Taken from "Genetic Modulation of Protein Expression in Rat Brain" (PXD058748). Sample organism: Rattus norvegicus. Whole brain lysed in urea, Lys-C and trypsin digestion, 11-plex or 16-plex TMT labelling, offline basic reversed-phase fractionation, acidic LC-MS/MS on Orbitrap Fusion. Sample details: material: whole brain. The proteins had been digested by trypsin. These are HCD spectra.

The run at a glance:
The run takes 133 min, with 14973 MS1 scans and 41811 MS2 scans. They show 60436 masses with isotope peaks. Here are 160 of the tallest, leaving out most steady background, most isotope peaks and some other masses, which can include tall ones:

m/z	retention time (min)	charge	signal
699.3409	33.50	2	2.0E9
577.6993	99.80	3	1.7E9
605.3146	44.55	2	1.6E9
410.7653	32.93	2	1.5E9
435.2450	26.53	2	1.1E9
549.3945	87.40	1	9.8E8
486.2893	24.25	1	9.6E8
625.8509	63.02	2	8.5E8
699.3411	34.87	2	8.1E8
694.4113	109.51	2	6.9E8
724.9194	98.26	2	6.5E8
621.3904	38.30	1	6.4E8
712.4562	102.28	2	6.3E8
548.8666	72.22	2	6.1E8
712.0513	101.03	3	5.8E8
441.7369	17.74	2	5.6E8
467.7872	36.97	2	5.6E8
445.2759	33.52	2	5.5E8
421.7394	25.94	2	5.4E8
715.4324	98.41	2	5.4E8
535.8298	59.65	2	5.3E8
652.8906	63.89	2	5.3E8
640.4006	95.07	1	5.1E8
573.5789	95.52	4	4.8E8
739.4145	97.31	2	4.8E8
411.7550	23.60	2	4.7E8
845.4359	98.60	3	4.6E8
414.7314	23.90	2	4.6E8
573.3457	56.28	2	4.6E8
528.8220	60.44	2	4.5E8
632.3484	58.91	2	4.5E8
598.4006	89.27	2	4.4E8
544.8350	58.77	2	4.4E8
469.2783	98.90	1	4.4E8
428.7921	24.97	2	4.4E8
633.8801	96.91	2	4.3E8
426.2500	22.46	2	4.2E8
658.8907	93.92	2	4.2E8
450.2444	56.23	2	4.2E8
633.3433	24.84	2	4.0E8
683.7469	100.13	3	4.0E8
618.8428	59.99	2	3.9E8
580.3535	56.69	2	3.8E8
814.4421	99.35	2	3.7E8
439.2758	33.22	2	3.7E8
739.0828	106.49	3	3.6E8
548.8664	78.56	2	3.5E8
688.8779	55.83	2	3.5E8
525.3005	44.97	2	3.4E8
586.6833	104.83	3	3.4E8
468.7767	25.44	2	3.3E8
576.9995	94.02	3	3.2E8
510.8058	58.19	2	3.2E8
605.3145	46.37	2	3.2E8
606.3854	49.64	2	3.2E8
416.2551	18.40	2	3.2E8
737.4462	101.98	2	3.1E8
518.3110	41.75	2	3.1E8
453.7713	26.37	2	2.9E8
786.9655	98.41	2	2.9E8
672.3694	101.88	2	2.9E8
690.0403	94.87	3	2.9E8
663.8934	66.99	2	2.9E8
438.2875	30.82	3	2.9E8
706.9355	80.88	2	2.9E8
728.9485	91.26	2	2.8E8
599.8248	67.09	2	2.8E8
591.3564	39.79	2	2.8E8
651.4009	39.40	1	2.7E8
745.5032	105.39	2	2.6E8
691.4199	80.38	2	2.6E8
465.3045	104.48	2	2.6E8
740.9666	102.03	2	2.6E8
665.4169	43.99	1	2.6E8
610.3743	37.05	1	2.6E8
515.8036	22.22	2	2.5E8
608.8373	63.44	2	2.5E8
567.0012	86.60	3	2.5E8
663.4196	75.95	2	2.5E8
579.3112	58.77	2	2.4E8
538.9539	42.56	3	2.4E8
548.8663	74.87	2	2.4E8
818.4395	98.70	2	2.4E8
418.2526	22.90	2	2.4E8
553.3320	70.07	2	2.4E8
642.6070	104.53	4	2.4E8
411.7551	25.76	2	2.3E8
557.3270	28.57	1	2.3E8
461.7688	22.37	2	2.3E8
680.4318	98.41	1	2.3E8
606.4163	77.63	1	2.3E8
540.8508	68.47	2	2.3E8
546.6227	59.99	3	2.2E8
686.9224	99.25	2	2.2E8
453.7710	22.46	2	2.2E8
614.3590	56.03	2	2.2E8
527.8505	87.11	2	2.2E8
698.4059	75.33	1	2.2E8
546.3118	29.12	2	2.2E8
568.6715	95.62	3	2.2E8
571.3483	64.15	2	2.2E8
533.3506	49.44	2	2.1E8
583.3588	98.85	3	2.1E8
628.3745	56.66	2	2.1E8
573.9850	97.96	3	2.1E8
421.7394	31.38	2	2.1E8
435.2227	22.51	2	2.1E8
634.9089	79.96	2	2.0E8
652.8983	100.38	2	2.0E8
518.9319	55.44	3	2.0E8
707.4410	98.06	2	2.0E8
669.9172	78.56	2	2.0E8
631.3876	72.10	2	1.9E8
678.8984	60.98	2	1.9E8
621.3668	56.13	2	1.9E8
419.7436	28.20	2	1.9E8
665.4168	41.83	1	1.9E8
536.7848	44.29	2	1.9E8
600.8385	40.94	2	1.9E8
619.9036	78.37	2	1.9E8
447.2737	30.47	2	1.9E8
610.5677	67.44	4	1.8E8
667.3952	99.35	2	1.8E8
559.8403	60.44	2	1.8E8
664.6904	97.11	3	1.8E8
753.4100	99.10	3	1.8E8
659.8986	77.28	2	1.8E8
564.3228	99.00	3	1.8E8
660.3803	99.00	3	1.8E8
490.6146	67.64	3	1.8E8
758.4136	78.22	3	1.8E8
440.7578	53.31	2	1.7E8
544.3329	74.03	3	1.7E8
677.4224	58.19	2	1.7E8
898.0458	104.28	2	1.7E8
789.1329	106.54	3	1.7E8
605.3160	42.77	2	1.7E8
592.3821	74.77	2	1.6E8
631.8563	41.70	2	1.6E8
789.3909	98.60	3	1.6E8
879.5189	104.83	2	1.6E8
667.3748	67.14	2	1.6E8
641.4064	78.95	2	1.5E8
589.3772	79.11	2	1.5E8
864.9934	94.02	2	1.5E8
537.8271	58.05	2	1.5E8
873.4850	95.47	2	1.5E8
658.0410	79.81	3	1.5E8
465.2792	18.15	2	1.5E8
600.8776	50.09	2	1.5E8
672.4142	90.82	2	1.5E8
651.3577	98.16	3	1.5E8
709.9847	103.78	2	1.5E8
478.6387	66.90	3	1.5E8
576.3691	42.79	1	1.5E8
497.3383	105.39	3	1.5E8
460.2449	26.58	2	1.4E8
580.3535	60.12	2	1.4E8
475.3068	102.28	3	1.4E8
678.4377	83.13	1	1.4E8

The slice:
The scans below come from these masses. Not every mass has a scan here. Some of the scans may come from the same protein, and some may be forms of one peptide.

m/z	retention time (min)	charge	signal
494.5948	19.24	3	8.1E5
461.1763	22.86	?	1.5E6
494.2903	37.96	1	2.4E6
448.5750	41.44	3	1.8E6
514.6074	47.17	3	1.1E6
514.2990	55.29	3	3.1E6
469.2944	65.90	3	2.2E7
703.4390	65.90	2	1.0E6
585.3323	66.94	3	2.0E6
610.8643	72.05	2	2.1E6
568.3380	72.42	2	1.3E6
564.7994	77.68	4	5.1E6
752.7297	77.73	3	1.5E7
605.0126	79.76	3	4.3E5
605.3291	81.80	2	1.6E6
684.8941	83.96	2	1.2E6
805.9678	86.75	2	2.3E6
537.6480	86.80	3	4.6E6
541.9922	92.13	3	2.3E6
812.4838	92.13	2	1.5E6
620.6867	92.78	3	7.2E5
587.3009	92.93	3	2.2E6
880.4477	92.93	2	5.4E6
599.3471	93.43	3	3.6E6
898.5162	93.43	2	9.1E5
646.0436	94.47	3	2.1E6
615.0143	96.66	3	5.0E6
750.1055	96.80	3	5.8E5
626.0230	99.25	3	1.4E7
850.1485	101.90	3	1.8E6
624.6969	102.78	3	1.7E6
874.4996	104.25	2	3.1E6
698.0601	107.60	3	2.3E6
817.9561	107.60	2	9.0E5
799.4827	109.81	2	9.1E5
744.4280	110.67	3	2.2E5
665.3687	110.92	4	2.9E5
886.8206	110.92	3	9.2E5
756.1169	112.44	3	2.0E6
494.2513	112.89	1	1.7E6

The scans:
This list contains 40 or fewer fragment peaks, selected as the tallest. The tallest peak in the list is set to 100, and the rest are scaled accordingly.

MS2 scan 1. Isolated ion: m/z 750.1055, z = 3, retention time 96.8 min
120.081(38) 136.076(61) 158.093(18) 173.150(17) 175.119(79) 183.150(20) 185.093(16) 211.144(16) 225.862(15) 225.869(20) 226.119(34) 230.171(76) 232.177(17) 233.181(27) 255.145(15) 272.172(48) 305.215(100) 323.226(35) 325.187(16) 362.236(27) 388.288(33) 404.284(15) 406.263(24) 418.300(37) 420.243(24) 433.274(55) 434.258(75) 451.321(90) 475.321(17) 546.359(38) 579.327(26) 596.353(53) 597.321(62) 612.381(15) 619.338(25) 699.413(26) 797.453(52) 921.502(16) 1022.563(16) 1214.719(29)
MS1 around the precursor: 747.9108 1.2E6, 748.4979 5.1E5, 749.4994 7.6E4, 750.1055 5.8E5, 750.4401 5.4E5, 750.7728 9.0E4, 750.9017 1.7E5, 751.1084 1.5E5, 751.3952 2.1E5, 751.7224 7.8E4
Best hit: (+304.21)-EYPLNIGEK(+304.21)PPQVR, 90%
Peaks accounted for: 305.22 = tag ion, 175.12 = y1, 434.26 = b1, 597.32 = b2, 136.08 = Y immonium, 596.35 = y5, 1214.72 = y8, 579.33 = y5-NH3, 406.26 = a1, 158.09 = y1-NH3, 921.50 = b5, 325.19 = int PLN

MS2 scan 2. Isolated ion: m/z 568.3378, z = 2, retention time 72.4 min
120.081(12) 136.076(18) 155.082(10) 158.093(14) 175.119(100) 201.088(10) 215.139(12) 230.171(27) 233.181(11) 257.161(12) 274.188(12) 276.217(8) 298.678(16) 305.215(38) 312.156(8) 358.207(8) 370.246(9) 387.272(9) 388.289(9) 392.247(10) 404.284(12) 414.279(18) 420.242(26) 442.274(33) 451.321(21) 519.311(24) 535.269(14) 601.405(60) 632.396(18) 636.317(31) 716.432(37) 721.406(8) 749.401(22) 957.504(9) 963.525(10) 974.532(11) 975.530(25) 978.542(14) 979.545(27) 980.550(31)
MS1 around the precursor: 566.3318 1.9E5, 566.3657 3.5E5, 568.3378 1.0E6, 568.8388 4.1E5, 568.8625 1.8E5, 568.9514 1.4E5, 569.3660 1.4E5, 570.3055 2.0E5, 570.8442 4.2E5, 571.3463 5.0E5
Best hit: (+304.21)-DDTLLVR, 98%
Peaks accounted for: 175.12 = y1, 601.41 = y5, 305.22 = tag ion, 716.43 = y6, 636.32 = b3, 420.24 = b1, 749.40 = b4, 158.09 = y1-NH3, 535.27 = b2, 274.19 = y2, 257.16 = y2-NH3, 215.14 = int TL, 392.25 = a1, 370.25 = y3-NH3, 387.27 = y3, 721.41 = a4

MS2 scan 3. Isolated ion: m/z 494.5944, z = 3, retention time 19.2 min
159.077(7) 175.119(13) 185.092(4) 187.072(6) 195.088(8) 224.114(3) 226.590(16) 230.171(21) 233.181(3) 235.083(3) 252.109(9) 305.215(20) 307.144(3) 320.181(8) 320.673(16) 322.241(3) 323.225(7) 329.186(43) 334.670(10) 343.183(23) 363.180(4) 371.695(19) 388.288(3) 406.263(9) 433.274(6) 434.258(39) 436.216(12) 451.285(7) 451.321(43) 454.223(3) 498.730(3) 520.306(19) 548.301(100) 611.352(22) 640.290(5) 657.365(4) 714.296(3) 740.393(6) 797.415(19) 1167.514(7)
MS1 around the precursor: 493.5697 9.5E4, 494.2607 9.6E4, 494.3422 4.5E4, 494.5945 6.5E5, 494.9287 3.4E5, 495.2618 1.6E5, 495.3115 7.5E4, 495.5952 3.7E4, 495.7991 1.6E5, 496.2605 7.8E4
Best hit: (+304.21)-ENHGEC(+57.02)K(+304.21), 99%
Peaks accounted for: 548.30 = b2, 451.32 = y1, 434.26 = b1, 343.18 = b3(2+), 611.35 = y2, 305.22 = tag ion, 520.31 = a2, 371.70 = b4(2+), 797.42 = y4, 436.22 = b5(2+), 334.67 = b3-NH3(2+), 252.11 = int NH, 406.26 = a1, 195.09 = int HG, 159.08 = int GE-CO, 187.07 = int GE, 740.39 = y3, 657.37 = a3, 363.18 = b4-NH3(2+), 224.11 = int NH-CO

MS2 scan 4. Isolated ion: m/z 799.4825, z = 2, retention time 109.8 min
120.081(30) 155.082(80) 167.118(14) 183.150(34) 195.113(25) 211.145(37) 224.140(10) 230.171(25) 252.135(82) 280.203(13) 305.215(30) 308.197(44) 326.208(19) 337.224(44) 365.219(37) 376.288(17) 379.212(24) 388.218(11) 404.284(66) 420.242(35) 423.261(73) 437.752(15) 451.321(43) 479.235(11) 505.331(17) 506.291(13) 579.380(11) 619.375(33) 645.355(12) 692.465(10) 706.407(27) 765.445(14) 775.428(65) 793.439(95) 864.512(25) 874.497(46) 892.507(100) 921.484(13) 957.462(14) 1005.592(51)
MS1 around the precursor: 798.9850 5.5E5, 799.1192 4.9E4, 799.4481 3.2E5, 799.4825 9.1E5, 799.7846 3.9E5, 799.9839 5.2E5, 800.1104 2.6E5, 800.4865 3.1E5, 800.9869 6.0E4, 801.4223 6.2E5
Best hit: (+304.21)-VTNSSVIIGPPLP, 99%
Peaks accounted for: 892.51 = b6, 793.44 = b5, 252.14 = int GPP, 155.08 = int GP, 423.26 = y4, 404.28 = b1, 775.43 = b5-H2O, 1005.59 = b7, 874.50 = b6-H2O, 308.20 = y3-H2O, 365.22 = int IGPP, 211.15 = y2-H2O, 619.38 = b3, 305.22 = tag ion, 706.41 = b4, 864.51 = a6, 195.11 = int PP, 326.21 = y3, 505.33 = b2, 376.29 = a1, 765.45 = a5, 167.12 = int PP-CO

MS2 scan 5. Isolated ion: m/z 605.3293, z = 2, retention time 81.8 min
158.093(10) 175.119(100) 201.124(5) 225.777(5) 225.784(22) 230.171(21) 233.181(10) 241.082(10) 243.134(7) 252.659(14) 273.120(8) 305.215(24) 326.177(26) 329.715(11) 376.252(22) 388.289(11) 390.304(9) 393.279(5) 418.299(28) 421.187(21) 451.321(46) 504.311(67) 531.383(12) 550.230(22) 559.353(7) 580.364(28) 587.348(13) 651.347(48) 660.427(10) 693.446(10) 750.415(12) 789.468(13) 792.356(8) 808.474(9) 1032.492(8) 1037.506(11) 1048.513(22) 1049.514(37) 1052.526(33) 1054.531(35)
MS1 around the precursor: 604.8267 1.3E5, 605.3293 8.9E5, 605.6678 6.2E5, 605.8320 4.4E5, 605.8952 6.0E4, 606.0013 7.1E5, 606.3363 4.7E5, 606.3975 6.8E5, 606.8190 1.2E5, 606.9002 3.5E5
Best hit: (+304.21)-IIEEMDR, 95%
Peaks accounted for: 175.12 = y1, 418.30 = b1, 305.22 = tag ion, 550.23 = y4, 421.19 = y3, 789.47 = b4, 531.38 = b2, 660.43 = b3, 158.09 = y1-NH3, 390.30 = a1, 273.12 = y2-NH3, 792.36 = y6

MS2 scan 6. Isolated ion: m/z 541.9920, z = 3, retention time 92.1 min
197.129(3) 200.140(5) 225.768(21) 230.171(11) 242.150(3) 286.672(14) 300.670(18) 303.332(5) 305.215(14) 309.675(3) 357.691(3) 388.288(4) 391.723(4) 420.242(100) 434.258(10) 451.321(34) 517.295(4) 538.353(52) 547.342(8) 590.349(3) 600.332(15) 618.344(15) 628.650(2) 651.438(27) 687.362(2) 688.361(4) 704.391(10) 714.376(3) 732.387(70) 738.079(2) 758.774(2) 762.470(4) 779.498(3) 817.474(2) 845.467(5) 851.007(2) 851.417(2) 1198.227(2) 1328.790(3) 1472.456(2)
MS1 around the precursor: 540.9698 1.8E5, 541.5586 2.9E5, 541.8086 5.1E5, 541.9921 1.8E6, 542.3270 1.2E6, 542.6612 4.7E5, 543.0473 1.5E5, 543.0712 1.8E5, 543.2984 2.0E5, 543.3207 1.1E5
Best hit: (+304.21)-DPTNIQLSK(+304.21), 99%
Peaks accounted for: 420.24 = b1, 732.39 = b4, 538.35 = y2, 451.32 = y1, 651.44 = y3, 618.34 = b3, 600.33 = b3-H2O, 305.22 = tag ion, 704.39 = a4, 845.47 = b5, 517.30 = b2, 762.47 = y4-NH3, 779.50 = y4, 590.35 = a3, 242.15 = int IQ, 714.38 = b4-H2O, 817.47 = a5

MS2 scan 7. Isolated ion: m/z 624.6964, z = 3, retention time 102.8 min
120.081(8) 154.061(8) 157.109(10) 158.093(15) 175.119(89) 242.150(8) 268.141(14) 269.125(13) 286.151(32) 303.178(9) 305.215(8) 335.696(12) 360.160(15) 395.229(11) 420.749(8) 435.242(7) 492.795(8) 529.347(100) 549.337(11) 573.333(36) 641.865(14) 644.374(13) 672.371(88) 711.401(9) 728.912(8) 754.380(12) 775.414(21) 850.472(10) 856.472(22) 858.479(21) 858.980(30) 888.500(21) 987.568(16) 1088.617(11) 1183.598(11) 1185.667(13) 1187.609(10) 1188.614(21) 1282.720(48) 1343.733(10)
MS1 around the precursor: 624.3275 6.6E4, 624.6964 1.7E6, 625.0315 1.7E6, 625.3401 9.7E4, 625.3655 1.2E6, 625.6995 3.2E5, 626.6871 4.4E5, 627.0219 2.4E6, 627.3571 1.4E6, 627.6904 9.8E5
Best hit: (+304.21)-ERPPTVIMDLIQR, 99%
Peaks accounted for: 529.35 = y4, 175.12 = y1, 672.37 = b9(2+), 1282.72 = y11, 573.33 = b2-NH3, 286.15 = y2-NH3, 888.50 = y7, 775.41 = y6, 987.57 = y8, 360.16 = int IMD, 158.09 = y1-NH3, 641.87 = y11(2+), 644.37 = y5, 1185.67 = y10, 335.70 = b3-NH3(2+), 549.34 = b7(2+), 395.23 = int PPTV, 1088.62 = y9, 157.11 = y1-H2O, 1343.73 = b9, 711.40 = y12-NH3(2+), 303.18 = y2, 728.91 = b10(2+), 242.15 = int IQ, 305.22 = tag ion, 492.80 = b6(2+)

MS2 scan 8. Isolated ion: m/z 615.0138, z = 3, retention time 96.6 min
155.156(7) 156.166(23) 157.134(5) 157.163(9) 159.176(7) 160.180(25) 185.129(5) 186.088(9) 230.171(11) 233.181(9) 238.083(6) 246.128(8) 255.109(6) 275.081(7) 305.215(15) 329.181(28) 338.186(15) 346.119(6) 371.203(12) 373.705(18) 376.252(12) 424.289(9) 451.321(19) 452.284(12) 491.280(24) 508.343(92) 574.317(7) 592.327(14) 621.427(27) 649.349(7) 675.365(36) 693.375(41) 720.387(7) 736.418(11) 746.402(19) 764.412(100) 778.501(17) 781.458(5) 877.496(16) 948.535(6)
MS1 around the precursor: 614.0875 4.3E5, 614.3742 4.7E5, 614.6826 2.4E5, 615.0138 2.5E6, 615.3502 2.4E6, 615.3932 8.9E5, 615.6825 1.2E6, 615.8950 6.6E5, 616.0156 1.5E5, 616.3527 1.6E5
Best hit: (+304.21)-ADTTAIANC(+57.02)LGK(+304.21), 99%
Peaks accounted for: 764.41 = b5, 508.34 = y2, 693.38 = b4, 675.37 = b4-H2O, 621.43 = y3, 491.28 = b2, 746.40 = b5-H2O, 451.32 = y1, 877.50 = b6, 305.22 = tag ion, 592.33 = b3, 376.25 = b1, 736.42 = a5, 186.09 = int AN, 275.08 = int NC(+57.02), 574.32 = b3-H2O, 948.54 = b7, 346.12 = int ANC(+57.02), 781.46 = y4, 185.13 = int AI, 157.13 = int AI-CO

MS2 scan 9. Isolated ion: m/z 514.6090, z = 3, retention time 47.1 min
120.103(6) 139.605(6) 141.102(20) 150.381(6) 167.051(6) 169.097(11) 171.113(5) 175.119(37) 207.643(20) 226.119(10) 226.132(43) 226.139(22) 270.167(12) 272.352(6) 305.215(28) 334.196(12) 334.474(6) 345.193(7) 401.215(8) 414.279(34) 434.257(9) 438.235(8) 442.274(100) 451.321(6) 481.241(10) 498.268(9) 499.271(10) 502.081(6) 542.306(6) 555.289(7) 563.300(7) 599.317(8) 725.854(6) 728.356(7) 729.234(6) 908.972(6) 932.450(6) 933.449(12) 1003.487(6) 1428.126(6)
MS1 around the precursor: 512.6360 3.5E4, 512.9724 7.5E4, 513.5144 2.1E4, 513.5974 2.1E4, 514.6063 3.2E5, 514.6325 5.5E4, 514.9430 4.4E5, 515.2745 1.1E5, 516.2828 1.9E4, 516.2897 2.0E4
Best hit: (+304.21)-HPAGFETPPER, 99%
Peaks accounted for: 442.27 = b1, 175.12 = y1, 414.28 = a1, 305.22 = tag ion, 141.10 = int PA-CO, 334.20 = b4(2+), 270.17 = b2(2+), 169.10 = int PA, 226.12 = int PAG, 481.24 = y4-NH3, 498.27 = y4, 401.22 = y3, 599.32 = y5, 728.36 = y6, 932.45 = y8, 1003.49 = y9

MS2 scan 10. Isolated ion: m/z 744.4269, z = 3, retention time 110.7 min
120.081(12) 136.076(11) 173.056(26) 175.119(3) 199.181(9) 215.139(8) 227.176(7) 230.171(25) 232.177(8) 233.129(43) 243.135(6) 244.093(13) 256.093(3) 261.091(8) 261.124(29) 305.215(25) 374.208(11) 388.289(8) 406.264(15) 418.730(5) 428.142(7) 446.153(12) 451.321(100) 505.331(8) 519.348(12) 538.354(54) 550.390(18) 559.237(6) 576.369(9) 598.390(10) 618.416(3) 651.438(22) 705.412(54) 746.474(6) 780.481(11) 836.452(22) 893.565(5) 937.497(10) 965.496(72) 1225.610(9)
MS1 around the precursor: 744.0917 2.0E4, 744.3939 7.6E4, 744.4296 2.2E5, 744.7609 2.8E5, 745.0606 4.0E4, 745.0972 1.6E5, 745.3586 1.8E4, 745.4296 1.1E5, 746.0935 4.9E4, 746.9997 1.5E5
Best hit: (+304.21)-TLGEMEPYLLELSK(+304.21), 99%
Peaks accounted for: 451.32 = y1, 965.50 = b6, 705.41 = b4, 538.35 = y2, 233.13 = int PY-CO, 261.12 = int PY, 305.22 = tag ion, 651.44 = y3, 836.45 = b5, 406.26 = b1, 519.35 = b2, 780.48 = y4, 136.08 = Y immonium, 374.21 = int PYL, 937.50 = a6, 1225.61 = b8, 199.18 = int LL-CO, 576.37 = b3, 215.14 = int LE-CO, 261.09 = int EM, 227.18 = int LL, 243.14 = int LE, 893.57 = y5

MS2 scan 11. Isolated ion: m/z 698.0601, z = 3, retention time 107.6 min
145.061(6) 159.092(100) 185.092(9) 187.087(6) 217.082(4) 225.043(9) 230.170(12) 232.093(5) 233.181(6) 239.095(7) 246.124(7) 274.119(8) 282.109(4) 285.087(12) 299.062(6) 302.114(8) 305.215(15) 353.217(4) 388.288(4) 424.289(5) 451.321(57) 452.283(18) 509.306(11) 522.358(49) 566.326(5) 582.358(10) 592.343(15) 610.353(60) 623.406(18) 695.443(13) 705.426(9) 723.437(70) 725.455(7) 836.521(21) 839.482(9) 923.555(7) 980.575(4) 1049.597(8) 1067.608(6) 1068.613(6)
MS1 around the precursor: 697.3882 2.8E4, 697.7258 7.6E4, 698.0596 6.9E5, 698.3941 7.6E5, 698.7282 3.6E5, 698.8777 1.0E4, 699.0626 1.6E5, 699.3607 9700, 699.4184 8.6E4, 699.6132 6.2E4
Best hit: (+304.21)-FGTLLSGSWDTTAK(+304.21), 99%
Peaks accounted for: 159.09 = W immonium, 723.44 = b4, 610.35 = b3, 451.32 = y1, 522.36 = y2, 836.52 = b5, 452.28 = b1, 623.41 = y3, 592.34 = b3-H2O, 305.22 = tag ion, 695.44 = a4, 509.31 = b2, 582.36 = a3, 705.43 = b4-H2O, 839.48 = y5, 274.12 = int SW, 302.11 = int WD, 1049.60 = b8-H2O, 246.12 = int SW-CO, 923.56 = b6, 1068.61 = b8 iso1, 1067.61 = b8, 145.06 = int SG, 424.29 = a1, 232.09 = int SGS, 217.08 = int DT, 980.58 = b7

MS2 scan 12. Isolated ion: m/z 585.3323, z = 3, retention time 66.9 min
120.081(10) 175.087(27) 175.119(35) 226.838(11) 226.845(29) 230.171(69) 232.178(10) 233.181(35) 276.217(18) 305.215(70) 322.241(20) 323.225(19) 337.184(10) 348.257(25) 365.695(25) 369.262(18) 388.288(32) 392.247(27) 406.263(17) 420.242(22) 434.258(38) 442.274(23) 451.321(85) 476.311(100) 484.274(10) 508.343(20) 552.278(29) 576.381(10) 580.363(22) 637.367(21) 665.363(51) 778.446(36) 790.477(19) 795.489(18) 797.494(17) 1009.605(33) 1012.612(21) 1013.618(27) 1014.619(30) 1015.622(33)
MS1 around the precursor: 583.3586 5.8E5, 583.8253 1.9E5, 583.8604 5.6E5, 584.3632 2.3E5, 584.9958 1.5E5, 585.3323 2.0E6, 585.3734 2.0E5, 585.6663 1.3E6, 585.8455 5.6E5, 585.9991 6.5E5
Best hit: (+304.21)-SC(+57.02)LIHTASEK(+304.21), 99%
Peaks accounted for: 451.32 = y1, 305.22 = tag ion, 665.36 = b3, 778.45 = b4, 552.28 = b2, 392.25 = b1, 580.36 = y2, 420.24 = y5(2+), 637.37 = a3

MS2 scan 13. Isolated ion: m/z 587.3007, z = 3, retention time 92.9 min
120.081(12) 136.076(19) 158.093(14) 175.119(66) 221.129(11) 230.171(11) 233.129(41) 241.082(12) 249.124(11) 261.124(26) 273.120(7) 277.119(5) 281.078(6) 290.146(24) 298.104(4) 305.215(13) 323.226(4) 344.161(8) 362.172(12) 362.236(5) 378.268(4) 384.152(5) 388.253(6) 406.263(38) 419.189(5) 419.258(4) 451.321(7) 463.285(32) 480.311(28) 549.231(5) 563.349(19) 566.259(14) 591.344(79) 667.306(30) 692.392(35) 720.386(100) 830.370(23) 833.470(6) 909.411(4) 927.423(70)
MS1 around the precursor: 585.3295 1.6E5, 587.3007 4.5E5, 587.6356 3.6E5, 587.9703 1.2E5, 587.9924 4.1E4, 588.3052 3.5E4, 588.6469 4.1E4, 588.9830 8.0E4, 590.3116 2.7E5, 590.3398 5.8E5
Best hit: (+304.21)-TGQEIPYTFEDR, 99%
Peaks accounted for: 720.39 = b4, 591.34 = b3, 927.42 = y7, 175.12 = y1, 233.13 = int PY-CO, 406.26 = b1, 692.39 = a4, 463.29 = b2, 667.31 = y5, 261.12 = int PY, 290.15 = y2, 830.37 = y6, 563.35 = a3, 136.08 = Y immonium, 158.09 = y1-NH3, 566.26 = y4, 305.22 = tag ion, 362.17 = int PYT, 120.08 = F immonium, 221.13 = int TF-CO, 249.12 = int TF, 344.16 = int PYT-H2O, 273.12 = y2-NH3, 833.47 = b5, 277.12 = int FE, 549.23 = y4-NH3, 419.19 = y3, 909.41 = y7-H2O, 378.27 = a1

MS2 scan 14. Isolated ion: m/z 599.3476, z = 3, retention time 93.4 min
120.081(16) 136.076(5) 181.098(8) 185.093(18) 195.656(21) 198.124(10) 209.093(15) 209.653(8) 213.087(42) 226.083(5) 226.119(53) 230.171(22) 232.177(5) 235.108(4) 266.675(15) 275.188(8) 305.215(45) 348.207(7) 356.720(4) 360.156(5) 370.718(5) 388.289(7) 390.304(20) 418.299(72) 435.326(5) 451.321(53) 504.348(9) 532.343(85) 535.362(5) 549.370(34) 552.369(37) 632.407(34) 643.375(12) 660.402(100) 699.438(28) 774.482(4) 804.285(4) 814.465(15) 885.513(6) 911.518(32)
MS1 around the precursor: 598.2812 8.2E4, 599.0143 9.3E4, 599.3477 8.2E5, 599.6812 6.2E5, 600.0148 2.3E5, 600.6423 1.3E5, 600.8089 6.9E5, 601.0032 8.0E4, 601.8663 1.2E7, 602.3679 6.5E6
Best hit: (+304.21)-LNQPQPDFTK(+304.21), 99%
Peaks accounted for: 660.40 = b3, 532.34 = b2, 418.30 = b1, 226.12 = int QP, 451.32 = y1, 305.22 = tag ion, 213.09 = int PD, 552.37 = y2, 632.41 = a3, 911.52 = y5, 699.44 = y3, 390.30 = a1, 185.09 = int PD-CO, 120.08 = F immonium, 814.47 = y4, 643.38 = b3-NH3, 198.12 = int QP-CO, 504.35 = a2, 885.51 = b5, 360.16 = int PDF

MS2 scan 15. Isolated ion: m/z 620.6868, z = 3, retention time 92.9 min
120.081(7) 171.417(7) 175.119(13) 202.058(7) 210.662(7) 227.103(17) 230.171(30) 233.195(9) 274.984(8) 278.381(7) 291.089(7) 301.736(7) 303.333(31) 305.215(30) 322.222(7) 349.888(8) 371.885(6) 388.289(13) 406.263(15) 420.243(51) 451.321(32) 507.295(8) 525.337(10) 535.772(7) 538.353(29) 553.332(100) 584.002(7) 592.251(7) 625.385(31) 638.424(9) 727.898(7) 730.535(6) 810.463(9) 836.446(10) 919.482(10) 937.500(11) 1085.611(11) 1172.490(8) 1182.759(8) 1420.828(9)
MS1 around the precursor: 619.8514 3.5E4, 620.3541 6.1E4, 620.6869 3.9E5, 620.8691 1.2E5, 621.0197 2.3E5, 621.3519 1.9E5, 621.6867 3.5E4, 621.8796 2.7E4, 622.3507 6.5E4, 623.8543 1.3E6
Best hit: (+304.21)-TFPEGTLGQSSK(+304.21), 99%
Peaks accounted for: 553.33 = b2, 451.32 = y1, 625.39 = y3, 305.22 = tag ion, 538.35 = y2, 227.10 = int PE, 406.26 = b1, 937.50 = b6, 919.48 = b6-H2O, 836.45 = b5, 525.34 = a2, 810.46 = y5, 727.90 = y11(2+), 120.08 = F immonium

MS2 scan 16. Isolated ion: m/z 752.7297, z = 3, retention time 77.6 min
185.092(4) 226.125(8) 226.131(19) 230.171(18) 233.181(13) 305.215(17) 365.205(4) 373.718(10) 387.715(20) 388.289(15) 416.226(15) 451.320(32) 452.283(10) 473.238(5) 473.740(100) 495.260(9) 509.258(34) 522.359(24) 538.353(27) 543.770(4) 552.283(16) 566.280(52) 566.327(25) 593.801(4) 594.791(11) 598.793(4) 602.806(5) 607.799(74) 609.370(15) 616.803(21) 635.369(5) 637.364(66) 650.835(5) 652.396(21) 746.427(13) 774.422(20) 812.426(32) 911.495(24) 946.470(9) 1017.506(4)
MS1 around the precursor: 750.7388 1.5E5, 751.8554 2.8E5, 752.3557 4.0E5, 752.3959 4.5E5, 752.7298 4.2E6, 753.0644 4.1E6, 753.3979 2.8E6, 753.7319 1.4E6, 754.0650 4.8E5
Best hit: (+304.21)-FNAHGDANTIVC(+57.02)NSK(+304.21), 99%
Peaks accounted for: 473.74 = b6(2+), 607.80 = b9-H2O(2+), 637.36 = b3, 566.28 = b8(2+), 509.26 = b7(2+), 812.43 = y4, 451.32 = y1, 538.35 = y2, 566.33 = b2, 911.50 = y5, 652.40 = y3, 616.80 = b9(2+), 774.42 = b4, 387.72 = b4(2+), 305.22 = tag ion, 609.37 = a3, 416.23 = b5(2+), 746.43 = a4, 452.28 = b1, 946.47 = b6, 635.37 = y3-NH3, 1017.51 = b7

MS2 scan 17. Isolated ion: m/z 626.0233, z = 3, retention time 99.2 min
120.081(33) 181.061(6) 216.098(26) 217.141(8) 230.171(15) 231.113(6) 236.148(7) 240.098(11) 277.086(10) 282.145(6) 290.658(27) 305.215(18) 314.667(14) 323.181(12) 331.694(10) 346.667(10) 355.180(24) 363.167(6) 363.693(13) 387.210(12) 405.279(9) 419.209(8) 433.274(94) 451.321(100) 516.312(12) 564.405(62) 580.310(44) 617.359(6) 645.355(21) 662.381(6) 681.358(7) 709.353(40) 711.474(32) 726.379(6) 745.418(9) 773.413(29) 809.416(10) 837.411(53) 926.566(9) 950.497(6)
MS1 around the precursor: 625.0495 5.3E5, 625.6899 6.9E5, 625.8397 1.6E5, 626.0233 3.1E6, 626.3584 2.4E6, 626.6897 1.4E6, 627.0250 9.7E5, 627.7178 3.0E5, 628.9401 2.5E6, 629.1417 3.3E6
Best hit: (+304.21)-QM(+15.99)EQISQFLK(+304.21), 99%
Peaks accounted for: 451.32 = y1, 433.27 = b1, 564.41 = y2, 837.41 = b4, 580.31 = b2, 709.35 = b3, 120.08 = F immonium, 711.47 = y3, 773.41 = b4-CH4SO, 216.10 = int SQ, 645.36 = b3-CH4SO, 305.22 = tag ion, 516.31 = b2-CH4SO, 277.09 = int M(+15.99)E, 809.42 = a4, 926.57 = y5, 405.28 = a1, 681.36 = a3, 363.17 = int SQF, 950.50 = b5

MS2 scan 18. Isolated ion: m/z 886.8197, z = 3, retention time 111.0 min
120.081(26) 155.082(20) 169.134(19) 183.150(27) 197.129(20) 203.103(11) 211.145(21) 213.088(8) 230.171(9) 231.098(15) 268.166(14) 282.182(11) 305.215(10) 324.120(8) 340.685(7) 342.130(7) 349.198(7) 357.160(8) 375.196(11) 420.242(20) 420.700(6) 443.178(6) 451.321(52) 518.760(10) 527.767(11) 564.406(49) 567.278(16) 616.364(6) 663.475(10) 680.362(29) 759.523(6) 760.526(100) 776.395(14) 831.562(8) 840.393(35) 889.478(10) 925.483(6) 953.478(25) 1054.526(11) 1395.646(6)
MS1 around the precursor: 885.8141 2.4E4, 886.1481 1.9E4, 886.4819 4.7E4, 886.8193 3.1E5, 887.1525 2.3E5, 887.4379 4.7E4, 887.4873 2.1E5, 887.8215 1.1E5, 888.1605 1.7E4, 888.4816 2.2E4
Best hit: (+304.21)-DM(+15.99)LC(+57.02)ITEETFGPLAPVIK(+304.21), 99%
Peaks accounted for: 760.53 = y4, 451.32 = y1, 564.41 = y2, 840.39 = b4, 680.36 = b3, 183.15 = int PL-CO, 120.08 = F immonium, 953.48 = b5, 211.15 = int PL, 197.13 = int PV, 420.24 = b1, 155.08 = int GP, 169.13 = int PV-CO, 567.28 = b2, 231.10 = int TE, 776.40 = b4-CH4SO, 268.17 = int GPL, 1054.53 = b6, 203.10 = int TE-CO, 282.18 = int PLA, 305.22 = tag ion, 889.48 = b5-CH4SO, 663.48 = y3, 213.09 = int TE-H2O, 831.56 = y5, 616.36 = b3-CH4SO, 925.48 = a5, 1395.65 = b9-H2O

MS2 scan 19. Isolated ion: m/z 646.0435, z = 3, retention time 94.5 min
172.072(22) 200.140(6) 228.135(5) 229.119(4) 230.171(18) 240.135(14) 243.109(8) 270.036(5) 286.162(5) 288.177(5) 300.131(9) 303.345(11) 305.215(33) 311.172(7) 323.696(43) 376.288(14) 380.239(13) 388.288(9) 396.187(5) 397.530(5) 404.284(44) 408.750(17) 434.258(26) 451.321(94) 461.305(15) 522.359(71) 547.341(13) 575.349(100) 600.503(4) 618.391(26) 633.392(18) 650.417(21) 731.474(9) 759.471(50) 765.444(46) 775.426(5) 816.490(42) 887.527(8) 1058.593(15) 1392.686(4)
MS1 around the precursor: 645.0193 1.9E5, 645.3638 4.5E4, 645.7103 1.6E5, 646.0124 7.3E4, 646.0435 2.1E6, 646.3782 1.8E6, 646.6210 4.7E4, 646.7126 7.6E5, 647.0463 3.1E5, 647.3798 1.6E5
Best hit: (+304.21)-VGNALGAGNIDQAK(+304.21), 99%
Peaks accounted for: 575.35 = b3, 451.32 = y1, 522.36 = y2, 759.47 = b5, 765.44 = y4, 404.28 = b1, 816.49 = b6, 305.22 = tag ion, 172.07 = int GN, 650.42 = y3, 633.39 = y3-NH3, 461.31 = b2, 1058.59 = b9, 376.29 = a1, 300.13 = int GAGN, 731.47 = a5, 243.11 = int GNA, 887.53 = b7, 200.14 = int NI-CO, 228.14 = int NI, 229.12 = int ID

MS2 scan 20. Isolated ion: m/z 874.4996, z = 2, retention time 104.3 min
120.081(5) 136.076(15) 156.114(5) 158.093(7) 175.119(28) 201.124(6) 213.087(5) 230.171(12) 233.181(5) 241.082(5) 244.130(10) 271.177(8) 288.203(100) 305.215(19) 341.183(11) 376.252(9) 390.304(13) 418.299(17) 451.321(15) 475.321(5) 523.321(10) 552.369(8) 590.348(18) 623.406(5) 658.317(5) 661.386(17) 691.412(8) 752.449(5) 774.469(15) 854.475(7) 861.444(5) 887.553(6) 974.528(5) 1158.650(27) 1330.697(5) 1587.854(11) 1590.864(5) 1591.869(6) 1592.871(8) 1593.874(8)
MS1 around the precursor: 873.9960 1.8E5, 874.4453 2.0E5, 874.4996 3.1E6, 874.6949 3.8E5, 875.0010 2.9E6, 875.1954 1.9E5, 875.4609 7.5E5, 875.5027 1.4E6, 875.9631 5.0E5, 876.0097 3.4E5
Best hit: (+304.21)-LGDAILSVNGTDLR, 99%
Peaks accounted for: 288.20 = y2, 175.12 = y1, 1158.65 = y11, 305.22 = tag ion, 590.35 = b3, 418.30 = b1, 661.39 = b4, 774.47 = b5, 390.30 = a1, 271.18 = y2-NH3, 158.09 = y1-NH3, 201.12 = int LS, 887.55 = b6, 658.32 = y6-NH3, 1330.70 = y13, 974.53 = y9, 475.32 = b2, 861.44 = y8

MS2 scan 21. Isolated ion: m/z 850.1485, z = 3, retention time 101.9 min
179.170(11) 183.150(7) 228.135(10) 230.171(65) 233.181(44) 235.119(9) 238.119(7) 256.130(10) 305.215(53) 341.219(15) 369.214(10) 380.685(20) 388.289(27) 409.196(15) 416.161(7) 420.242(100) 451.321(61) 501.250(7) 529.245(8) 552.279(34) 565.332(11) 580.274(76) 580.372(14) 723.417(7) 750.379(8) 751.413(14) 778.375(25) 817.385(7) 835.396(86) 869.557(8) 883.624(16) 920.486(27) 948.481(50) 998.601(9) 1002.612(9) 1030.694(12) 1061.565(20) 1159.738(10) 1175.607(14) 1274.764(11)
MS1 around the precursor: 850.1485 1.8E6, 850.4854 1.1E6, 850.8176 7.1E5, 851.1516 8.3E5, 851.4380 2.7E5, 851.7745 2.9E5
Best hit: (+304.21)-DC(+57.02)PTGILNVDEFK(+304.21)K(+304.21), 99%
Peaks accounted for: 420.24 = b1, 835.40 = b5, 580.27 = b2, 451.32 = y1, 305.22 = tag ion, 948.48 = b6, 552.28 = a2, 920.49 = a6, 778.38 = b4, 1061.57 = b7, 883.62 = y2, 341.22 = int ILN, 580.37 = y4(2+), 1175.61 = b8, 1030.69 = y3, 1274.76 = y5, 1159.74 = y4, 369.21 = int PTGI, 228.14 = int LN, 256.13 = int PTG, 750.38 = a4, 238.12 = int PTG-H2O, 416.16 = int C(+57.02)PTG, 817.39 = b5-H2O

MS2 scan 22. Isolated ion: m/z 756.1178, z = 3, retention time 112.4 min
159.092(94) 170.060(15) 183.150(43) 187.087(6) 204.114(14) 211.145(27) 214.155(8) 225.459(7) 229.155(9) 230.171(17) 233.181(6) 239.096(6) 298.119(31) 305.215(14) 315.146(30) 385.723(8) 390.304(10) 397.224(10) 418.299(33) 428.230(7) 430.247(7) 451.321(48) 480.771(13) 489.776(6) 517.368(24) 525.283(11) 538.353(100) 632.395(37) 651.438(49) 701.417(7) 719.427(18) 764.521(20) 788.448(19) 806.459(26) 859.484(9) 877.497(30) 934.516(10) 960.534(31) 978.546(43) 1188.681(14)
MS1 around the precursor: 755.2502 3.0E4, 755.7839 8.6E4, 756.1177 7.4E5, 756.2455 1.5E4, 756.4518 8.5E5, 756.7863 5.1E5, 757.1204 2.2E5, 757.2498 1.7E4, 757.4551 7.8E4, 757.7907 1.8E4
Best hit: (+304.21)-LVDSSATPIWQLISK(+304.21), 99%
Peaks accounted for: 538.35 = y2, 159.09 = W immonium, 651.44 = y3, 451.32 = y1, 183.15 = int PI-CO, 978.55 = b7, 632.40 = b3, 418.30 = b1, 960.53 = b7-H2O, 877.50 = b6, 315.15 = int WQ, 211.15 = int PI, 806.46 = b5, 517.37 = b2, 764.52 = y4, 788.45 = b5-H2O, 719.43 = b4, 305.22 = tag ion, 1188.68 = b9, 525.28 = int PIWQ, 397.22 = int PIW, 390.30 = a1, 859.48 = b6-H2O, 701.42 = b4-H2O, 428.23 = int IWQ

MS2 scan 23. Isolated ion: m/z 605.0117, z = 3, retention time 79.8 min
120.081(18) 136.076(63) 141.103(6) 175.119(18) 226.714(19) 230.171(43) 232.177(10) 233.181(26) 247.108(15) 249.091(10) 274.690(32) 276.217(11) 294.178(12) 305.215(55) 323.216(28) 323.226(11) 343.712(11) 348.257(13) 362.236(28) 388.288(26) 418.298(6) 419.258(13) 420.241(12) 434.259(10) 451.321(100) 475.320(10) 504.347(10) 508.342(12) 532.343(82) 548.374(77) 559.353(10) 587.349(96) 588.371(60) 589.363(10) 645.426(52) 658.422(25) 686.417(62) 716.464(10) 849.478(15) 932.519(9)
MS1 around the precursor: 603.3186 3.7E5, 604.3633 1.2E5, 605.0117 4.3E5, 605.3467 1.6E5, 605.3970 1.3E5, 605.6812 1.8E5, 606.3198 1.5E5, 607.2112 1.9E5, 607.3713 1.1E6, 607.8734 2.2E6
Best hit: (+304.21)-GPQVYTM(+15.99)APPK(+304.21), 99%
Peaks accounted for: 451.32 = y1, 587.35 = b3, 548.37 = y2, 136.08 = Y immonium, 686.42 = b4, 305.22 = tag ion, 645.43 = y3, 274.69 = y2(2+), 362.24 = b1, 323.22 = y3(2+), 658.42 = a4, 849.48 = b5, 559.35 = a3, 249.09 = int TM(+15.99), 716.46 = y4, 932.52 = b6-H2O

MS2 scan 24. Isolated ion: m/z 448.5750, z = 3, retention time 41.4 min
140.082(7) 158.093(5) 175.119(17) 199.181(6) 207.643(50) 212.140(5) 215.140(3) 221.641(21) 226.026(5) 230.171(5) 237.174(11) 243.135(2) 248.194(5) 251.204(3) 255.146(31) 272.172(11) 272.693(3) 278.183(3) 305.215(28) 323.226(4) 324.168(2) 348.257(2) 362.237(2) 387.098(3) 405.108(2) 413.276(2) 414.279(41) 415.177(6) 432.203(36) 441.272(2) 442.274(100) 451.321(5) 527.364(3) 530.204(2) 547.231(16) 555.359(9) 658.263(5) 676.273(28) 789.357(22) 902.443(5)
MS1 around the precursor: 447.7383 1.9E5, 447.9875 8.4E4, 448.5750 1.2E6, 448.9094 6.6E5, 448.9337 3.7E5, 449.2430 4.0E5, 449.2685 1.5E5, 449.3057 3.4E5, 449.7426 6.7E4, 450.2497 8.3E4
Best hit: (+304.21)-HIIEDC(+57.02)PR, 99%
Peaks accounted for: 442.27 = b1, 414.28 = a1, 432.20 = y3, 255.15 = y2-NH3, 305.22 = tag ion, 676.27 = y5, 789.36 = y6, 221.64 = b1(2+), 175.12 = y1, 547.23 = y4, 272.17 = y2, 555.36 = b2, 415.18 = y3-NH3, 902.44 = y7, 158.09 = y1-NH3, 658.26 = y5-H2O, 215.14 = int IE-CO, 527.36 = a2, 387.10 = int EDC(+57.02)-H2O, 278.18 = b2(2+), 243.14 = int IE, 530.20 = y4-NH3, 405.11 = int EDC(+57.02)

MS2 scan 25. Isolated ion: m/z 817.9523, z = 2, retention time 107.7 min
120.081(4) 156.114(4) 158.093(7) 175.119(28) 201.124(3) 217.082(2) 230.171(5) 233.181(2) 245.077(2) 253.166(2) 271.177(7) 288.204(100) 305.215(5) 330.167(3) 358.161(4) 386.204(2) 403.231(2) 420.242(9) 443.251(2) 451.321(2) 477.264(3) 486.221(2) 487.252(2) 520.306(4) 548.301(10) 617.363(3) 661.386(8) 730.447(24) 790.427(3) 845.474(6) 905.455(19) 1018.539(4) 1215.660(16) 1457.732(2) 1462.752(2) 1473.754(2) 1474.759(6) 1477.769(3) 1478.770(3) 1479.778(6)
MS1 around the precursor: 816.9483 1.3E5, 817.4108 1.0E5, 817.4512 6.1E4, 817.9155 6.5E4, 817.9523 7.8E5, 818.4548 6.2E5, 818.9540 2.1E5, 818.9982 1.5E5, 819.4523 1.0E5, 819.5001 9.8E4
Best hit: (+304.21)-DGAIEDIITDLR, 99%
Peaks accounted for: 288.20 = y2, 175.12 = y1, 730.45 = y6, 905.46 = b6, 1215.66 = y11, 548.30 = b3, 420.24 = b1, 661.39 = b4, 271.18 = y2-NH3, 158.09 = y1-NH3, 845.47 = y7, 305.22 = tag ion, 1018.54 = b7, 520.31 = a3, 358.16 = int IED, 790.43 = b5, 330.17 = int ITD, 477.26 = b2, 617.36 = y5, 245.08 = int ED, 443.25 = int DIIT, 403.23 = y3, 217.08 = int TD, 386.20 = y3-NH3, 487.25 = y4-NH3

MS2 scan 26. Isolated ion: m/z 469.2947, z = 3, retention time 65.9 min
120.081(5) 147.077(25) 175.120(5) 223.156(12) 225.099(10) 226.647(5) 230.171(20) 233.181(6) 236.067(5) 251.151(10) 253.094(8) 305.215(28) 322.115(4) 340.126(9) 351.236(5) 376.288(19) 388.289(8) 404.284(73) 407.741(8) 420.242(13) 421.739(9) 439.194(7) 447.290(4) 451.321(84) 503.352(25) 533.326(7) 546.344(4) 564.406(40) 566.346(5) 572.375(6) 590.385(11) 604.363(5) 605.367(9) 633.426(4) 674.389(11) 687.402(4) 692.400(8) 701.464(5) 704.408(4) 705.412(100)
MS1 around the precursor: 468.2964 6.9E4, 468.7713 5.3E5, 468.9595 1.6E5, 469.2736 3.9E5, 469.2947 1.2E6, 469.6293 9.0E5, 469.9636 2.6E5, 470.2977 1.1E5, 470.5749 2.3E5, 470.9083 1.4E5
Best hit: (+304.21)-VVSDHLK(+304.21), 99%
Peaks accounted for: 705.41 = b4, 451.32 = y1, 404.28 = b1, 564.41 = y2, 305.22 = tag ion, 503.35 = b2, 376.29 = a1, 223.16 = int HL-CO, 590.39 = b3, 251.15 = int HL, 225.10 = int DH-CO, 340.13 = int SDH, 421.74 = b5(2+), 253.09 = int DH, 439.19 = int VSDH, 572.38 = b3-H2O, 351.24 = y3(2+), 701.46 = y3, 322.12 = int SDH-H2O, 687.40 = b4-H2O

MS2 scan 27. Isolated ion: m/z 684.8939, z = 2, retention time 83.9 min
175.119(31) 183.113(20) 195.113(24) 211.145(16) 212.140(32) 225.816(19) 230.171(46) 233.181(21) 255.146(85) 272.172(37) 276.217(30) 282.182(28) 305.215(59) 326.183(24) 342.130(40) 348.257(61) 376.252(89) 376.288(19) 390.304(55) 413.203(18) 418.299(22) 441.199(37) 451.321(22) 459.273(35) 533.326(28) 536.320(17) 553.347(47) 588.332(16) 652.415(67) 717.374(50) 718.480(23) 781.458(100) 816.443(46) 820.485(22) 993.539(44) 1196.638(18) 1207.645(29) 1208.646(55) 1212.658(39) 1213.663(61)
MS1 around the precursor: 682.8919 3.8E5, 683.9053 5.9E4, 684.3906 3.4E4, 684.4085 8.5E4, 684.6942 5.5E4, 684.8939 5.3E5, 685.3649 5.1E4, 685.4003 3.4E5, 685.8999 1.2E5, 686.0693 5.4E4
Best hit: (+304.21)-APDEVPLAPR, 99%
Peaks accounted for: 781.46 = y7, 376.25 = b1, 255.15 = y2-NH3, 652.42 = y6, 348.26 = a1, 305.22 = tag ion, 717.37 = b4, 553.35 = y5, 816.44 = b5, 993.54 = y9, 342.13 = int PDE, 441.20 = int PDEV, 272.17 = y2, 175.12 = y1, 282.18 = int PLA, 326.18 = y3-NH3, 536.32 = y5-NH3, 211.15 = int PL, 588.33 = b3

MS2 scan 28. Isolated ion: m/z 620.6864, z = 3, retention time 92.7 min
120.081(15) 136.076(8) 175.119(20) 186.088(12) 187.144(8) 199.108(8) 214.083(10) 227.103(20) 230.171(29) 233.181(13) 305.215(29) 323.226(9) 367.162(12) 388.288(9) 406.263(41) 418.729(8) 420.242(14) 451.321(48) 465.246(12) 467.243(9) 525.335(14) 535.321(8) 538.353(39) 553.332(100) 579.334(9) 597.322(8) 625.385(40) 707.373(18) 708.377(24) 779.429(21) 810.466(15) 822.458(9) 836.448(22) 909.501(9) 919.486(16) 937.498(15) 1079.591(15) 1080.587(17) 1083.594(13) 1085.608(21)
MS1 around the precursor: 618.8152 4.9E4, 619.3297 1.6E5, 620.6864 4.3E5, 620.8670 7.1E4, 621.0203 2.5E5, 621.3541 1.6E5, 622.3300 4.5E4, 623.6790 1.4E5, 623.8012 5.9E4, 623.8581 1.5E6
The same precursor as scan 15 and at about the same time. The peaks in common include scan 15's b1, b2, b5, b6, y1, y2, y3 and y5.
Best hit: (+304.21)-TFPEGTLGQSSK(+304.21), 99%
Peaks accounted for: 553.33 = b2, 451.32 = y1, 406.26 = b1, 625.39 = y3, 538.35 = y2, 305.22 = tag ion, 836.45 = b5, 779.43 = b4, 227.10 = int PE, 919.49 = b6-H2O, 810.47 = y5, 937.50 = b6, 120.08 = F immonium, 525.34 = a2, 186.09 = int GQ, 909.50 = a6, 597.32 = y9-NH3(2+), 535.32 = b2-H2O, 199.11 = int PE-CO

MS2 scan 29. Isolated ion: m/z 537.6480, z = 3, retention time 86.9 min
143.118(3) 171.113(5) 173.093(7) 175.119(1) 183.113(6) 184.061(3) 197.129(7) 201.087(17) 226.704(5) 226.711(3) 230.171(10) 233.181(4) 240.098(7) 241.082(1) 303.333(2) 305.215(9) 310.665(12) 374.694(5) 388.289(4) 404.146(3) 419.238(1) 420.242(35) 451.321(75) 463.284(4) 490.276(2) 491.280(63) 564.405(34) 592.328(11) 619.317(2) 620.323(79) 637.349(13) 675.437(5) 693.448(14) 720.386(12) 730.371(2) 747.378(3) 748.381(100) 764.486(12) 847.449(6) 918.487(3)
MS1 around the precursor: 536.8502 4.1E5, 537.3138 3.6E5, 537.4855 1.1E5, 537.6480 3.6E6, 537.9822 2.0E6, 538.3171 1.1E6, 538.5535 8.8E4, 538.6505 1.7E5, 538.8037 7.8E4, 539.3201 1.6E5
Best hit: (+304.21)-DAEQVAELK(+304.21), 99%
Peaks accounted for: 748.38 = b4, 620.32 = b3, 451.32 = y1, 491.28 = b2, 420.24 = b1, 564.41 = y2, 201.09 = int AE, 693.45 = y3, 720.39 = a4, 764.49 = y4, 592.33 = a3, 305.22 = tag ion, 173.09 = int AE-CO, 847.45 = b5, 171.11 = int VA, 675.44 = y3-H2O, 463.28 = a2, 143.12 = int VA-CO, 918.49 = b6, 730.37 = b4-H2O

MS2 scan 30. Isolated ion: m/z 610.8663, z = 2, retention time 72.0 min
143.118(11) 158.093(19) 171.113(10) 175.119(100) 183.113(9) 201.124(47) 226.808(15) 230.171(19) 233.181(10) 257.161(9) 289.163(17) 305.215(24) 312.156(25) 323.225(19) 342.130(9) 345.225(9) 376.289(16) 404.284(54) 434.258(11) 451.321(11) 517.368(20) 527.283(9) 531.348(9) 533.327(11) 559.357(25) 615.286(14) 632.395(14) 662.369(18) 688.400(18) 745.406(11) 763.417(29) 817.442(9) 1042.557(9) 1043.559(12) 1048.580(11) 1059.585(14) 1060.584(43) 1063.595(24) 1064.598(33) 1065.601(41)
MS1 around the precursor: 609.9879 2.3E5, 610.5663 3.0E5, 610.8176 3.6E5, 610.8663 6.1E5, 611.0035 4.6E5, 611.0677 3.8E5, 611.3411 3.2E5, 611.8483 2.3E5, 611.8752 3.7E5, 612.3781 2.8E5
Best hit: (+304.21)-VEETIAVR, 99%
Peaks accounted for: 175.12 = y1, 404.28 = b1, 763.42 = b4, 559.36 = y5, 305.22 = tag ion, 158.09 = y1-NH3, 662.37 = b3, 688.40 = y6, 376.29 = a1, 745.41 = b4-H2O, 533.33 = b2, 817.44 = y7, 257.16 = y2-NH3, 345.23 = y3

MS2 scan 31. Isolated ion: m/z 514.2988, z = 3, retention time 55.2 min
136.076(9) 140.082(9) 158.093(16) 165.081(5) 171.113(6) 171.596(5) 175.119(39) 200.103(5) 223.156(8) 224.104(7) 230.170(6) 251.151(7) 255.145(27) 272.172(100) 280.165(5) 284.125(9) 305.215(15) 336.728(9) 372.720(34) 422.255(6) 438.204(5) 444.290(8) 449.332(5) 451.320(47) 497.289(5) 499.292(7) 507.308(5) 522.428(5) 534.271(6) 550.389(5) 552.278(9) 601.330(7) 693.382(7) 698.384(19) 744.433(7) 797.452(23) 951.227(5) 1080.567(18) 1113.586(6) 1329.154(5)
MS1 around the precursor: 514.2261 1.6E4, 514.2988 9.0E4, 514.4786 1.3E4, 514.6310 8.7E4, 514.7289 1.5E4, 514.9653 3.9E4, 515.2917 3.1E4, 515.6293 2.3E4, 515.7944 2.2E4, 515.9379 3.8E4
Best hit: (+304.21)-RPADVPTVEPR, 99%
Peaks accounted for: 272.17 = y2, 175.12 = y1, 372.72 = b4(2+), 255.15 = y2-NH3, 797.45 = y7, 698.38 = y6, 1080.57 = y10, 158.09 = y1-NH3, 305.22 = tag ion, 284.13 = int PAD, 744.43 = b4, 601.33 = y5, 422.26 = b5(2+)

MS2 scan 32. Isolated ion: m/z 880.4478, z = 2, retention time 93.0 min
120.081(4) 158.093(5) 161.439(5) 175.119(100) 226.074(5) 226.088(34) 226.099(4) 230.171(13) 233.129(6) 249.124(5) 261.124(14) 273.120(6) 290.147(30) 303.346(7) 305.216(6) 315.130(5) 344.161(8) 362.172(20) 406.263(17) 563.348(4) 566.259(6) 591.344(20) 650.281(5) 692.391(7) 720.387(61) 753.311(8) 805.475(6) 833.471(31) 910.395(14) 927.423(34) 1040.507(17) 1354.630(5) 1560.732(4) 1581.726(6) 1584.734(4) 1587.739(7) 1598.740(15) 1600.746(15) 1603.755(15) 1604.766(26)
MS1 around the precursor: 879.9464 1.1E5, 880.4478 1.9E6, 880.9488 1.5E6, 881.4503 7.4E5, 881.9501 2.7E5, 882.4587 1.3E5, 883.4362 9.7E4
Same neutral mass as scan 13, in a different charge state and at about the same time. Shared peaks include scan 13's b1, b3, b4, b5, y1, y2, y4 and y7.
Best hit: (+304.21)-TGQEIPYTFEDR, 99%
Peaks accounted for: 175.12 = y1, 720.39 = b4, 927.42 = y7, 833.47 = b5, 290.15 = y2, 591.34 = b3, 362.17 = int PYT, 1040.51 = y8, 406.26 = b1, 910.40 = y7-NH3, 261.12 = int PY, 753.31 = int PYTFED, 344.16 = int PYT-H2O, 692.39 = a4, 273.12 = y2-NH3, 305.22 = tag ion, 805.48 = a5, 233.13 = int PY-CO, 566.26 = y4, 158.09 = y1-NH3, 249.12 = int TF, 1354.63 = y11, 650.28 = y5-NH3, 315.13 = int GQE, 120.08 = F immonium, 563.35 = a3

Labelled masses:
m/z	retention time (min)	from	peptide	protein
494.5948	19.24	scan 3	(+304.21)-ENHGEC(+57.02)K(+304.21)	Ppm1e
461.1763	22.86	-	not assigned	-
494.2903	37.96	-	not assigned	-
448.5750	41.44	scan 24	(+304.21)-HIIEDC(+57.02)PR	Traf6
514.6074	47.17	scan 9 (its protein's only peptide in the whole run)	(+304.21)-HPAGFETPPER	Psd3 (rests on one peptide)
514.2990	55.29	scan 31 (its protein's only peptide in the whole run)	(+304.21)-RPADVPTVEPR	Cracd (rests on one peptide)
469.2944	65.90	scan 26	(+304.21)-VVSDHLK(+304.21)	Ppm1e
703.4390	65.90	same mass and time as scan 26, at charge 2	(+304.21)-VVSDHLK(+304.21)	Ppm1e
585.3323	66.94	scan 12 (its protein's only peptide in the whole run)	(+304.21)-SC(+57.02)LIHTASEK(+304.21)	Slc39a6 (rests on one peptide)
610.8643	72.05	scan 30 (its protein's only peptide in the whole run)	(+304.21)-VEETIAVR	Pdgfra (rests on one peptide)
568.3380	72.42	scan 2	(+304.21)-DDTLLVR	Traf6
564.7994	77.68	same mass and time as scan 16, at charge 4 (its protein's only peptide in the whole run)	(+304.21)-FNAHGDANTIVC(+57.02)NSK(+304.21)	Lgals1 (rests on one peptide)
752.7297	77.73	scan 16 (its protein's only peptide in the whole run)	(+304.21)-FNAHGDANTIVC(+57.02)NSK(+304.21)	Lgals1 (rests on one peptide)
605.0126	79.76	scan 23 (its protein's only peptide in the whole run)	(+304.21)-GPQVYTM(+15.99)APPK(+304.21)	Igg-2a (rests on one peptide)
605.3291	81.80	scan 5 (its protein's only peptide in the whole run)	(+304.21)-IIEEMDR	Gria3 (rests on one peptide)
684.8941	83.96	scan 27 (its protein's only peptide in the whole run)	(+304.21)-APDEVPLAPR	Slc35b2 (rests on one peptide)
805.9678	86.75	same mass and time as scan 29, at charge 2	(+304.21)-DAEQVAELK(+304.21)	Uso1
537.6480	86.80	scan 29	(+304.21)-DAEQVAELK(+304.21)	Uso1
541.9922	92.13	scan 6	(+304.21)-DPTNIQLSK(+304.21)	a variant or close relative of Sptan1
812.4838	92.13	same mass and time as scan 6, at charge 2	(+304.21)-DPTNIQLSK(+304.21)	a variant or close relative of Sptan1
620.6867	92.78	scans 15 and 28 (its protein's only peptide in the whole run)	(+304.21)-TFPEGTLGQSSK(+304.21)	Gab1 (rests on one peptide)
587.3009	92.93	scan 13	(+304.21)-TGQEIPYTFEDR	Shmt2
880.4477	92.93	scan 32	(+304.21)-TGQEIPYTFEDR	Shmt2
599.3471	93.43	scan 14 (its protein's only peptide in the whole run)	(+304.21)-LNQPQPDFTK(+304.21)	Myo1d (rests on one peptide)
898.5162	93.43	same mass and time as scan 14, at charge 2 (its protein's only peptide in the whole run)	(+304.21)-LNQPQPDFTK(+304.21)	Myo1d (rests on one peptide)
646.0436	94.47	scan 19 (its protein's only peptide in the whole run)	(+304.21)-VGNALGAGNIDQAK(+304.21)	Slc47a1 (rests on one peptide)
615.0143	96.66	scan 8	(+304.21)-ADTTAIANC(+57.02)LGK(+304.21)	Hip1
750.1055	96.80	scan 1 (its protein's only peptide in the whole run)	(+304.21)-EYPLNIGEK(+304.21)PPQVR	Frmd4b (rests on one peptide)
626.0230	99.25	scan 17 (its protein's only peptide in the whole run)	(+304.21)-QM(+15.99)EQISQFLK(+304.21)	Tagln3 (rests on one peptide)
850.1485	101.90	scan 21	(+304.21)-DC(+57.02)PTGILNVDEFK(+304.21)K(+304.21)	Hpca
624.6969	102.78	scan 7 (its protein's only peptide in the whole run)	(+304.21)-ERPPTVIMDLIQR	Taok2 (rests on one peptide)
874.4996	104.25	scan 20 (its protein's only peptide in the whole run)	(+304.21)-LGDAILSVNGTDLR	Sntb2 (rests on one peptide)
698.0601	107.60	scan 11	(+304.21)-FGTLLSGSWDTTAK(+304.21)	Plaa
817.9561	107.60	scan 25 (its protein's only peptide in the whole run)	(+304.21)-DGAIEDIITDLR	Fmnl2 (rests on one peptide)
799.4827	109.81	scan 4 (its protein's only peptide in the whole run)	(+304.21)-VTNSSVIIGPPLP	Fbxo44 (rests on one peptide)
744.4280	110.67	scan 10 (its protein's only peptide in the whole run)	(+304.21)-TLGEMEPYLLELSK(+304.21)	Dph6 (rests on one peptide)
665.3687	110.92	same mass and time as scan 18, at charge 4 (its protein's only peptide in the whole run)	(+304.21)-DM(+15.99)LC(+57.02)ITEETFGPLAPVIK(+304.21)	Aldh5a1 (rests on one peptide)
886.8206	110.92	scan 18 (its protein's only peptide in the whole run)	(+304.21)-DM(+15.99)LC(+57.02)ITEETFGPLAPVIK(+304.21)	Aldh5a1 (rests on one peptide)
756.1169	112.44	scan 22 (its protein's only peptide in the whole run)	(+304.21)-LVDSSATPIWQLISK(+304.21)	Ubl4a (rests on one peptide)
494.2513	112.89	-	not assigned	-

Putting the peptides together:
- Scans 2 and 24: 2 peptides of TNF receptor-associated factor 6 (Traf6, B5DF45). These scans cover residues 177-184 and 498-504 of its 530 residues.
- Scans 3 and 26: 2 peptides of Protein phosphatase 1E (Ppm1e, Q80Z30). These scans cover residues 446-452 and 517-523 of its 750 residues.